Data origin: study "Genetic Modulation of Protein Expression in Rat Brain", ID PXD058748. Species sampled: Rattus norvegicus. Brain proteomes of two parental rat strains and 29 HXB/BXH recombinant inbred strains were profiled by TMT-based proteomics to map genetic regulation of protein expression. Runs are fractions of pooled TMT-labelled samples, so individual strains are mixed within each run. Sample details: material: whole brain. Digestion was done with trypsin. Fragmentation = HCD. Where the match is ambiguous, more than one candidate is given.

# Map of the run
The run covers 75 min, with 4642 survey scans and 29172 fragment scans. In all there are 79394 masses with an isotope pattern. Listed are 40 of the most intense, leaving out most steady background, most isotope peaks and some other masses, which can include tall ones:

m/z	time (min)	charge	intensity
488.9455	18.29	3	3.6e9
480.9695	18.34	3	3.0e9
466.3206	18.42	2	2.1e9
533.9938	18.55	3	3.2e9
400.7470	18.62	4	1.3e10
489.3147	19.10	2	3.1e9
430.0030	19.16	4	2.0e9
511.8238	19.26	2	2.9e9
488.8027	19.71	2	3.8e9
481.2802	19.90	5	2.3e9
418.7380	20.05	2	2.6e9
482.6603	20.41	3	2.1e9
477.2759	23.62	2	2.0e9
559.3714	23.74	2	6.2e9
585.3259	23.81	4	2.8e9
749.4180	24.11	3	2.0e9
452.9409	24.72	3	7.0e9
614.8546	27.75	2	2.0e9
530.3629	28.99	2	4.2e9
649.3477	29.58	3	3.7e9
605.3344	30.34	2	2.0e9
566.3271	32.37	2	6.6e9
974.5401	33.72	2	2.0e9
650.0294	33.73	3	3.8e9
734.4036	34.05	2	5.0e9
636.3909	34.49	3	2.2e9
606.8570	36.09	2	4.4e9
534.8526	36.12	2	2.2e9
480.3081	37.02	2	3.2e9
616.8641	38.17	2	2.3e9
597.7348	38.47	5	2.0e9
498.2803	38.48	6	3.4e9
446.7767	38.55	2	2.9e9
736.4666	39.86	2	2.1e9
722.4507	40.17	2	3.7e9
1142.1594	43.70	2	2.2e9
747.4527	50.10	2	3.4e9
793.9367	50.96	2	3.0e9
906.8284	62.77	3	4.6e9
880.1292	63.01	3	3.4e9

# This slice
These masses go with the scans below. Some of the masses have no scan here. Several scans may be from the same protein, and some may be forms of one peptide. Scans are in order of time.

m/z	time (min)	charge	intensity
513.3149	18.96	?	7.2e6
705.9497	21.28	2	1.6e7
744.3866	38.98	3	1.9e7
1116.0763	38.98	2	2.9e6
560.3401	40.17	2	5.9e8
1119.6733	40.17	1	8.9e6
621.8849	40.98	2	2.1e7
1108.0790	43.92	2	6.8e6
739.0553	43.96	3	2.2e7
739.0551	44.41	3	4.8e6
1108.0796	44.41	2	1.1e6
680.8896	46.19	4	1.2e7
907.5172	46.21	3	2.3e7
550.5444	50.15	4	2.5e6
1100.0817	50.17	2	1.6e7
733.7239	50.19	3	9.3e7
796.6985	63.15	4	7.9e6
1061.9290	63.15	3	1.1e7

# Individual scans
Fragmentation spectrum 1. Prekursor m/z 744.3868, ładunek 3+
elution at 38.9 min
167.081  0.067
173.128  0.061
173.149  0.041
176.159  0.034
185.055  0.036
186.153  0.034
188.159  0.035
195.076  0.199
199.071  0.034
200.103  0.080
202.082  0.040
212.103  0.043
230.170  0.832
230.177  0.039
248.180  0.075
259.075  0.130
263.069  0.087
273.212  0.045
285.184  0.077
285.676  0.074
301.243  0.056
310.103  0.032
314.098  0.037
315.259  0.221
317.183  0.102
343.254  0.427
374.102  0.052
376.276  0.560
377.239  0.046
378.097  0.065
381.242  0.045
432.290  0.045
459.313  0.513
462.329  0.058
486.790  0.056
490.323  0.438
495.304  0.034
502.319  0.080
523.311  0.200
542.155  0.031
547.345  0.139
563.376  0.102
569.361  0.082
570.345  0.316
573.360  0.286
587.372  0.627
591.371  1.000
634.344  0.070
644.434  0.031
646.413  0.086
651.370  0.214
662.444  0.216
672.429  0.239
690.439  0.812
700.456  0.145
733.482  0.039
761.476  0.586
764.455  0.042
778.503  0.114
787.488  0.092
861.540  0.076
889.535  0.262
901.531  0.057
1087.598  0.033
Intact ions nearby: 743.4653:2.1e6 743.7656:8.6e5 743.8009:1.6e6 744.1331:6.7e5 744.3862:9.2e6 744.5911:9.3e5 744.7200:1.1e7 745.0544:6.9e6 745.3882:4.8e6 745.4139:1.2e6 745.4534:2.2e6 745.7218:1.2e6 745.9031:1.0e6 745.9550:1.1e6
Putative peptide: [TMT6plex]-IFTVAQM[Oxidation]DDNSIQM[Oxidation]K[TMT6plex] - near certain, 99%
Peak assignments:
m/z 376.28: y1
m/z 523.31: y2
m/z 651.37: y3
m/z 764.46: y4
m/z 343.25: b1
m/z 490.32: b2
m/z 591.37: b3
m/z 690.44: b4
m/z 761.48: b5
m/z 889.54: b6
m/z 459.31: y2-CH4SO
m/z 587.37: y3-CH4SO
m/z 634.34: y3-NH3
m/z 700.46: y4-CH4SO
m/z 787.49: y5-CH4SO
m/z 901.53: y6-CH4SO
m/z 573.36: b3-H2O
m/z 672.43: b4-H2O
m/z 1087.60: b8-CH4SO
m/z 315.26: a1
m/z 462.33: a2
m/z 563.38: a3
m/z 662.44: a4
m/z 733.48: a5
m/z 861.54: a6
m/z 200.10: internal AQ
m/z 202.08: internal NS
m/z 263.07: internal M[Oxidation]D
m/z 378.10: internal M[Oxidation]DD
m/z 230.17: tag ion

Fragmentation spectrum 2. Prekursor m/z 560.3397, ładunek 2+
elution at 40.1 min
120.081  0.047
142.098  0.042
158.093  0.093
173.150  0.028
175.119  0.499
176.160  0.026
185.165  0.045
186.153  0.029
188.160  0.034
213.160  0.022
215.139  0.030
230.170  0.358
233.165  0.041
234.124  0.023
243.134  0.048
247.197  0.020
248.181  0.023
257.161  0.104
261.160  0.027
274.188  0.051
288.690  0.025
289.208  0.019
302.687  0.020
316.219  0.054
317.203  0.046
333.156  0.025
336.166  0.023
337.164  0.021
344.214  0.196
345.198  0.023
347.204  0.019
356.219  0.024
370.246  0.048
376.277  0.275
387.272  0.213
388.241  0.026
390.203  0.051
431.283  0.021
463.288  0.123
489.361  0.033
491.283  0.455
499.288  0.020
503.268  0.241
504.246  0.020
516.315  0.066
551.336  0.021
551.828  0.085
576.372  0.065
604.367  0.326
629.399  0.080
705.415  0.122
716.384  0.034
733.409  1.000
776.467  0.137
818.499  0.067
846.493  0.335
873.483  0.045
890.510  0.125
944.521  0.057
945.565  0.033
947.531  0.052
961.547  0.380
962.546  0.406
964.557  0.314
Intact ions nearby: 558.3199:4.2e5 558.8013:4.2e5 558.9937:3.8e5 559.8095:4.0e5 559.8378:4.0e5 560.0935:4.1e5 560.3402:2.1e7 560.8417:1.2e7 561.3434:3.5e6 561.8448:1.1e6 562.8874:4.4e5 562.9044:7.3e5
Putative peptide: [TMT6plex]-NFIELVR - near certain, 99%
Peak assignments:
m/z 175.12: y1
m/z 274.19: y2
m/z 387.27: y3
m/z 516.32: y4
m/z 629.40: y5
m/z 776.47: y6
m/z 344.21: b1
m/z 491.28: b2
m/z 604.37: b3
m/z 733.41: b4
m/z 846.49: b5
m/z 945.57: b6
m/z 158.09: y1-NH3
m/z 257.16: y2-NH3
m/z 370.25: y3-NH3
m/z 499.29: y4-NH3
m/z 716.38: b4-NH3
m/z 316.22: a1
m/z 463.29: a2
m/z 576.37: a3
m/z 705.42: a4
m/z 818.50: a5
m/z 551.34: prec-H2O 2+
m/z 551.83: prec-NH3 2+
m/z 185.17: internal LV-CO
m/z 213.16: internal LV
m/z 215.14: internal IE-CO
m/z 233.17: internal FI-CO
m/z 243.13: internal IE
m/z 261.16: internal FI
m/z 356.22: internal IEL
m/z 390.20: internal FIE
m/z 120.08: F immonium
m/z 230.17: tag ion

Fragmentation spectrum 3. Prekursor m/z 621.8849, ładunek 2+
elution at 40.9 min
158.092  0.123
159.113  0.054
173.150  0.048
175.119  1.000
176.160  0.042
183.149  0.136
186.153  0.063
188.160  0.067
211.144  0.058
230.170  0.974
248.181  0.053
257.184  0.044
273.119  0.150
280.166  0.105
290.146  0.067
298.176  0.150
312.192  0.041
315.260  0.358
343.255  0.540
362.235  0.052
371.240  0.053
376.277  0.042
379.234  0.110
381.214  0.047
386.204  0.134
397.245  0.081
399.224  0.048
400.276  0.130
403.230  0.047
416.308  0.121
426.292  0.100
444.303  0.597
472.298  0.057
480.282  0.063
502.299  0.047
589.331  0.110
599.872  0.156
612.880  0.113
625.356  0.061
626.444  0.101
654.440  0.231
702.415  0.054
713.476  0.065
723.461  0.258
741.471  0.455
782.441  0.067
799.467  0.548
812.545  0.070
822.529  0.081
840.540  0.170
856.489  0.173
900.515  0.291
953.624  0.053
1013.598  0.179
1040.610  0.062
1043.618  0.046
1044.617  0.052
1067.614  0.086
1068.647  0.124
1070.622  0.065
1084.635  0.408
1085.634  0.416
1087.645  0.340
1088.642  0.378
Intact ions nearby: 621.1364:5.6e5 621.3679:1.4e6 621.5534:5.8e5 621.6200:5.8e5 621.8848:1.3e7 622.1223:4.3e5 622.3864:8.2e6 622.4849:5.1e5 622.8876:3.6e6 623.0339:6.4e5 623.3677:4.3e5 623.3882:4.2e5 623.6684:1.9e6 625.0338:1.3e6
Putative peptide: [TMT6plex]-LTPISVLDR - near certain, 99%
Peak assignments:
m/z 175.12: y1
m/z 290.15: y2
m/z 403.23: y3
m/z 502.30: y4
m/z 589.33: y5
m/z 702.42: y6
m/z 799.47: y7
m/z 900.52: y8
m/z 343.26: b1
m/z 444.30: b2
m/z 654.44: b4
m/z 741.47: b5
m/z 840.54: b6
m/z 953.62: b7
m/z 1068.65: b8
m/z 158.09: y1-NH3
m/z 273.12: y2-NH3
m/z 386.20: y3-NH3
m/z 782.44: y7-NH3
m/z 426.29: b2-H2O
m/z 723.46: b5-H2O
m/z 822.53: b6-H2O
m/z 315.26: a1
m/z 416.31: a2
m/z 626.44: a4
m/z 713.48: a5
m/z 812.55: a6
m/z 612.88: prec-H2O 2+
m/z 183.15: internal PI-CO
m/z 211.14: internal PI
m/z 280.17: internal PIS-H2O
m/z 298.18: internal PIS
m/z 312.19: internal TPI
m/z 397.25: internal PISV
m/z 399.22: internal TPIS
m/z 625.36: internal PISVLD
m/z 230.17: tag ion

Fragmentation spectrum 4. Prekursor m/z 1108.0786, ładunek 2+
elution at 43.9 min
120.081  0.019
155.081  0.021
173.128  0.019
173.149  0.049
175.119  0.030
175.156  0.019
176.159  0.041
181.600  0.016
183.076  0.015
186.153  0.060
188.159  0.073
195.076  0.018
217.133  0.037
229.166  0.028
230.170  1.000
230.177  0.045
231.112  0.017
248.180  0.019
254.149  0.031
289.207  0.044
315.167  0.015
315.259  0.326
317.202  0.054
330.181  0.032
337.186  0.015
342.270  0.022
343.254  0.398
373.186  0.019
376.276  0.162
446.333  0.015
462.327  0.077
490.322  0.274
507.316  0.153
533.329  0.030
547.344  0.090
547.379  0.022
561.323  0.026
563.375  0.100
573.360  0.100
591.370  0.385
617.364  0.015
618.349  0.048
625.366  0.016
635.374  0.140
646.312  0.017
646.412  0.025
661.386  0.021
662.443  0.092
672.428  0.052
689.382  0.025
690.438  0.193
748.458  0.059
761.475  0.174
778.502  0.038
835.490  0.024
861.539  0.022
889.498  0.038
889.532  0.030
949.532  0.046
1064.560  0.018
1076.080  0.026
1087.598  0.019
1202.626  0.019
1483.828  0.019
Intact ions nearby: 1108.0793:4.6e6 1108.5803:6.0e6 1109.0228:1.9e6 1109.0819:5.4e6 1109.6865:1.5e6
Against scan 1, this peptide measures about 16.00 Da lighter. Recurring here: scan 1's b1, b2, b3, b4, b5, b6 and y1. Shifted by that mass: that scan's y2 to 507.32, y3 to 635.37, y4 to 748.46.
Putative peptide: [TMT6plex]-IFTVAQM[Oxidation]DDNSIQMK[TMT6plex] - near certain, 99%
Peak assignments:
m/z 376.28: y1
m/z 507.32: y2
m/z 635.37: y3
m/z 748.46: y4
m/z 835.49: y5
m/z 949.53: y6
m/z 1064.56: y7
m/z 343.25: b1
m/z 490.32: b2
m/z 591.37: b3
m/z 690.44: b4
m/z 761.48: b5
m/z 889.53: b6
m/z 617.36: y3-H2O
m/z 618.35: y3-NH3
m/z 573.36: b3-H2O
m/z 672.43: b4-H2O
m/z 1087.60: b8-CH4SO
m/z 1202.63: b9-CH4SO
m/z 315.26: a1
m/z 462.33: a2
m/z 563.38: a3
m/z 662.44: a4
m/z 861.54: a6
m/z 1076.08: prec-CH4SO 2+
m/z 315.17: internal NSI
m/z 120.08: F immonium
m/z 230.17: tag ion

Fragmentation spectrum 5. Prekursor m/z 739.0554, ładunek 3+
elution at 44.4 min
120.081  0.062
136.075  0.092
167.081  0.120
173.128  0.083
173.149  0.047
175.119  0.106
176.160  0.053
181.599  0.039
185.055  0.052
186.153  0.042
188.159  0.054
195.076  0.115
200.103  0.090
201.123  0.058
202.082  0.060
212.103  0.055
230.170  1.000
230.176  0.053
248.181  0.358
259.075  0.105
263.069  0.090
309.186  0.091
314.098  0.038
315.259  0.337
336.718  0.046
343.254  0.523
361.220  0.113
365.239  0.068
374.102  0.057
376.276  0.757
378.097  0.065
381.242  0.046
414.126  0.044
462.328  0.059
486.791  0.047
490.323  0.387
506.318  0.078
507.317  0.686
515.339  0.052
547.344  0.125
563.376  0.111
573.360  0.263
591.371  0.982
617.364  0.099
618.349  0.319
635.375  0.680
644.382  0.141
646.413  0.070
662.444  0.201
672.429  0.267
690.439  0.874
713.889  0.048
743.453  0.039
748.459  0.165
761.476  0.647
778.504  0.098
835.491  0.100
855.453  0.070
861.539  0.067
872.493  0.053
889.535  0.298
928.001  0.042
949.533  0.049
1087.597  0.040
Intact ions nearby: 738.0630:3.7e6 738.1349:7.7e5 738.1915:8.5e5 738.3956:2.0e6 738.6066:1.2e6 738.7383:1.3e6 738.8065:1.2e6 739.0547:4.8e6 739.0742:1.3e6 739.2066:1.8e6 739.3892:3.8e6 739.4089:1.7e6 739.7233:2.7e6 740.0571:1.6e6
Same neutral mass as scan 4, in a different charge state. Shared peaks include that scan's b5, b6, y1, y2, y3, y4, y5 and y6.
Putative peptide: [TMT6plex]-IFTVAQM[Oxidation]DDNSIQMK[TMT6plex] - near certain, 99%
Peak assignments:
m/z 376.28: y1
m/z 507.32: y2
m/z 635.38: y3
m/z 748.46: y4
m/z 835.49: y5
m/z 949.53: y6
m/z 343.25: b1
m/z 490.32: b2
m/z 591.37: b3
m/z 690.44: b4
m/z 761.48: b5
m/z 889.54: b6
m/z 617.36: y3-H2O
m/z 618.35: y3-NH3
m/z 573.36: b3-H2O
m/z 672.43: b4-H2O
m/z 1087.60: b8-CH4SO
m/z 315.26: a1
m/z 462.33: a2
m/z 563.38: a3
m/z 662.44: a4
m/z 861.54: a6
m/z 173.13: internal TV-CO
m/z 200.10: internal AQ
m/z 201.12: internal TV
m/z 202.08: internal NS
m/z 263.07: internal M[Oxidation]D
m/z 378.10: internal M[Oxidation]DD
m/z 120.08: F immonium
m/z 230.17: tag ion

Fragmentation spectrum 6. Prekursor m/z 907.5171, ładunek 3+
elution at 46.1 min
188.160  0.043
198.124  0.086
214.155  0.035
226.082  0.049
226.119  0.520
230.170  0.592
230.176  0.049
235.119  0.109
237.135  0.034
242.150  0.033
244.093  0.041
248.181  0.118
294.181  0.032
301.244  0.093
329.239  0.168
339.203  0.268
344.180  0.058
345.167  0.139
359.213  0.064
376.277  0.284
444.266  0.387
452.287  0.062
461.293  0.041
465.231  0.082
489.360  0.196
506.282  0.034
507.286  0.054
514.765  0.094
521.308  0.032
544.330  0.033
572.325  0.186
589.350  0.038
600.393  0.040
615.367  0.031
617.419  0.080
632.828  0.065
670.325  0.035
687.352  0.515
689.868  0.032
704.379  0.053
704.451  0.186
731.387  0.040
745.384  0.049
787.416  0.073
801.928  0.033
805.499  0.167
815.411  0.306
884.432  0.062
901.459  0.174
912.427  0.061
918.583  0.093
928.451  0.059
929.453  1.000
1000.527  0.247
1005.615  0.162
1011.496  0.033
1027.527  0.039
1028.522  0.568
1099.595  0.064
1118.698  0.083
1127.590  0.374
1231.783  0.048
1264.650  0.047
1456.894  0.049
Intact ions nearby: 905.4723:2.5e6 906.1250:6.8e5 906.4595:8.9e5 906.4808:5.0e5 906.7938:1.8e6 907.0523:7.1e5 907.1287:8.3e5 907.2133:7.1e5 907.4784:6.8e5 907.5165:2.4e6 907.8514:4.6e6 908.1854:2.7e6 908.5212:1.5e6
Putative peptide: [TMT6plex]-VDQDQNVVHPQLLSLTSQLK[TMT6plex] - near certain, 99%
Peak assignments:
m/z 376.28: y1
m/z 489.36: y2
m/z 617.42: y3
m/z 704.45: y4
m/z 805.50: y5
m/z 918.58: y6
m/z 1005.62: y7
m/z 1118.70: y8
m/z 1231.78: y9
m/z 1456.89: y11
m/z 329.24: b1
m/z 444.27: b2
m/z 572.33: b3
m/z 687.35: b4
m/z 815.41: b5
m/z 929.45: b6
m/z 1028.52: b7
m/z 1127.59: b8
m/z 1264.65: b9
m/z 632.83: b9 2+
m/z 745.38: b11 2+
m/z 801.93: b12 2+
m/z 600.39: y3-NH3
m/z 670.33: b4-NH3
m/z 912.43: b6-NH3
m/z 1011.50: b7-NH3
m/z 301.24: a1
m/z 544.33: a3
m/z 787.42: a5
m/z 901.46: a6
m/z 1000.53: a7
m/z 1099.60: a8
m/z 198.12: internal PQ-CO
m/z 214.16: internal QL-CO
m/z 226.12: internal PQ
m/z 235.12: internal HP
m/z 237.14: internal VH
m/z 242.15: internal QL
m/z 244.09: internal DQ
m/z 339.20: internal PQL
m/z 452.29: internal PQLL
m/z 230.17: tag ion

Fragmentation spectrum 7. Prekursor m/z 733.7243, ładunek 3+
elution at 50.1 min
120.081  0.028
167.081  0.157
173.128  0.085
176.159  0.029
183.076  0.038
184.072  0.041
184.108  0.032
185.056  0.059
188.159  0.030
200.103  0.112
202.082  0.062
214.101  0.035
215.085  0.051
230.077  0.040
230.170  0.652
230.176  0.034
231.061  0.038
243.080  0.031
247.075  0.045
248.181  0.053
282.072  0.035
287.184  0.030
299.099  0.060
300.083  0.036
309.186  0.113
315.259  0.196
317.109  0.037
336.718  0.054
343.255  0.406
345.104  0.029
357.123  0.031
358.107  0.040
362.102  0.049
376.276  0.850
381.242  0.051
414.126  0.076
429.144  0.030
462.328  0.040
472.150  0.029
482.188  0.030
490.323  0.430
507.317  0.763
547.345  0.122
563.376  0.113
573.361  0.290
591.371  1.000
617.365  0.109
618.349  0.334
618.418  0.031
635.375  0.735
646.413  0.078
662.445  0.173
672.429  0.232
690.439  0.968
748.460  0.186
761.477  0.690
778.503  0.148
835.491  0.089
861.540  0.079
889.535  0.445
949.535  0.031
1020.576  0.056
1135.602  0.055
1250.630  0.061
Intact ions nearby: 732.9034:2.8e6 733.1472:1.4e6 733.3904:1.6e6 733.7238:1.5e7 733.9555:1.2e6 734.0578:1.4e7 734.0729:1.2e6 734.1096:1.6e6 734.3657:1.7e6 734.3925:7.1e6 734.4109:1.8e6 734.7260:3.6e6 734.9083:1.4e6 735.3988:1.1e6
Relative to scan 4, this peptide measures about 15.99 Da lighter. The peaks in common include that scan's b5, b6, y1, y2, y3, y4, y5 and y6.
Putative peptide: [TMT6plex]-IFTVAQMDDNSIQMK[TMT6plex] - near certain, 99%
Peak assignments:
m/z 376.28: y1
m/z 507.32: y2
m/z 635.38: y3
m/z 748.46: y4
m/z 835.49: y5
m/z 949.54: y6
m/z 343.26: b1
m/z 490.32: b2
m/z 591.37: b3
m/z 690.44: b4
m/z 761.48: b5
m/z 889.54: b6
m/z 1020.58: b7
m/z 1135.60: b8
m/z 1250.63: b9
m/z 617.37: y3-H2O
m/z 618.35: y3-NH3
m/z 573.36: b3-H2O
m/z 672.43: b4-H2O
m/z 315.26: a1
m/z 462.33: a2
m/z 563.38: a3
m/z 662.45: a4
m/z 861.54: a6
m/z 184.07: internal NS-H2O
m/z 200.10: internal AQ
m/z 202.08: internal NS
m/z 230.08: internal DN
m/z 231.06: internal DD
m/z 247.08: internal MD
m/z 299.10: internal DNS-H2O
m/z 317.11: internal DNS
m/z 345.10: internal DDN
m/z 362.10: internal MDD
m/z 120.08: F immonium
m/z 230.17: tag ion

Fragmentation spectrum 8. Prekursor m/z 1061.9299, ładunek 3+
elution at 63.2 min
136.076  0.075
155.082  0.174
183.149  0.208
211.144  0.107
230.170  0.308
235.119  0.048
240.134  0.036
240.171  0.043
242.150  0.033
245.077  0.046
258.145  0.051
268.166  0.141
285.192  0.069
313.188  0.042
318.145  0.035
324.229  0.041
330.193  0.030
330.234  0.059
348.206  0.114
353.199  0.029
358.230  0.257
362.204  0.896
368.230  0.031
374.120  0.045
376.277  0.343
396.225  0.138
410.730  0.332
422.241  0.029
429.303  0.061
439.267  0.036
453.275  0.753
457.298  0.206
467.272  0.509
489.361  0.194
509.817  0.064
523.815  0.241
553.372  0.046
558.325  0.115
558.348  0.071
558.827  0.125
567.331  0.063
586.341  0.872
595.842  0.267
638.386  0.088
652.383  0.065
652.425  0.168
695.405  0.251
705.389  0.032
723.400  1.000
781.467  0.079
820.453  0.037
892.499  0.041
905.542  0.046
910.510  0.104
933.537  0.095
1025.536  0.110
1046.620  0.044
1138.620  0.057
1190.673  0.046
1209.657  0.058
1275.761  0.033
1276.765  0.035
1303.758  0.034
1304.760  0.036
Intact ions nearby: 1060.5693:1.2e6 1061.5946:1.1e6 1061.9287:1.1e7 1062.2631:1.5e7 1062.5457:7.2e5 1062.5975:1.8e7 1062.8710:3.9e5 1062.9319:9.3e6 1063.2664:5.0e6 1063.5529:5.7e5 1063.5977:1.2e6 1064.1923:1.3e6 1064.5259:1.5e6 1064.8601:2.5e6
Putative peptide: [TMT6plex]-QVEHPLLSGLLYPGLQALDEEYLK[TMT6plex] - near certain, 99%
Peak assignments:
m/z 376.28: y1
m/z 489.36: y2
m/z 652.43: y3
m/z 781.47: y4
m/z 910.51: y5
m/z 1025.54: y6
m/z 1138.62: y7
m/z 1209.66: y8
m/z 358.23: b1
m/z 457.30: b2
m/z 586.34: b3
m/z 723.40: b4
m/z 362.20: b4 2+
m/z 820.45: b5
m/z 410.73: b5 2+
m/z 933.54: b6
m/z 467.27: b6 2+
m/z 1046.62: b7
m/z 523.82: b7 2+
m/z 567.33: b8 2+
m/z 1190.67: b9
m/z 595.84: b9 2+
m/z 1303.76: b10
m/z 652.38: b10 2+
m/z 892.50: y5-H2O
m/z 705.39: b4-H2O
m/z 353.20: b4-H2O 2+
m/z 558.33: b8-H2O 2+
m/z 330.23: a1
m/z 429.30: a2
m/z 558.35: a3
m/z 695.41: a4
m/z 905.54: a6
m/z 1275.76: a10
m/z 155.08: internal PG
m/z 183.15: internal PL-CO
m/z 211.14: internal PL
m/z 235.12: internal HP
m/z 240.13: internal LSG-H2O
m/z 242.15: internal LQ
m/z 245.08: internal DE
m/z 258.15: internal LSG
m/z 268.17: internal PGL
m/z 313.19: internal LQA
m/z 318.15: internal YPG
m/z 324.23: internal PLL
m/z 348.21: internal HPL
m/z 374.12: internal DEE
m/z 396.23: internal PGLQ
m/z 136.08: Y immonium
m/z 230.17: tag ion
m/z 558.83: b8-H2O 2+ M+1
m/z 1276.77: a10 M+1
m/z 1304.76: b10 M+1

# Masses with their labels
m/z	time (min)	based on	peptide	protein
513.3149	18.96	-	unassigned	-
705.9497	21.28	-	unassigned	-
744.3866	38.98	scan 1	[TMT6plex]-IFTVAQM[Oxidation]DDNSIQM[Oxidation]K[TMT6plex]	Slc12a5 (or a close relative)
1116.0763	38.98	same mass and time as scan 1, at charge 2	[TMT6plex]-IFTVAQM[Oxidation]DDNSIQM[Oxidation]K[TMT6plex]	Slc12a5 (or a close relative)
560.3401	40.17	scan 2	[TMT6plex]-NFIELVR	Slc12a5
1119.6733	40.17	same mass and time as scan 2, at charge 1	[TMT6plex]-NFIELVR	Slc12a5
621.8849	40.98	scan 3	[TMT6plex]-LTPISVLDR	Supv3l1
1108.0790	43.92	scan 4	[TMT6plex]-IFTVAQM[Oxidation]DDNSIQMK[TMT6plex]	Slc12a5 (or a close relative)
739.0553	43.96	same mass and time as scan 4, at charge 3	[TMT6plex]-IFTVAQM[Oxidation]DDNSIQMK[TMT6plex]	Slc12a5 (or a close relative)
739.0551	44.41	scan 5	[TMT6plex]-IFTVAQM[Oxidation]DDNSIQMK[TMT6plex]	Slc12a5 (or a close relative)
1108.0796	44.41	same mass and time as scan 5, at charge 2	[TMT6plex]-IFTVAQM[Oxidation]DDNSIQMK[TMT6plex]	Slc12a5 (or a close relative)
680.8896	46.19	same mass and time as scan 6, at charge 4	[TMT6plex]-VDQDQNVVHPQLLSLTSQLK[TMT6plex]	Slc12a5
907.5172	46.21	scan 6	[TMT6plex]-VDQDQNVVHPQLLSLTSQLK[TMT6plex]	Slc12a5
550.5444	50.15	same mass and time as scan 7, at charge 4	[TMT6plex]-IFTVAQMDDNSIQMK[TMT6plex]	Slc12a5 (or a close relative)
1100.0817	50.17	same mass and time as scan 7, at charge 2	[TMT6plex]-IFTVAQMDDNSIQMK[TMT6plex]	Slc12a5 (or a close relative)
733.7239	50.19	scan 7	[TMT6plex]-IFTVAQMDDNSIQMK[TMT6plex]	Slc12a5 (or a close relative)
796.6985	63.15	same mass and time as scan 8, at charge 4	[TMT6plex]-QVEHPLLSGLLYPGLQALDEEYLK[TMT6plex]	Yars1
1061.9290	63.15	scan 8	[TMT6plex]-QVEHPLLSGLLYPGLQALDEEYLK[TMT6plex]	Yars1

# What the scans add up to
- Scans 1, 2, 4, 5, 6 and 7: 3 peptides of Solute carrier family 12 member 5 (Slc12a5, Q63633). These scans cover residues 703-722, 813-819 and 881-895 of its 1139 residues. 1 of the peptides could also come from a close relative.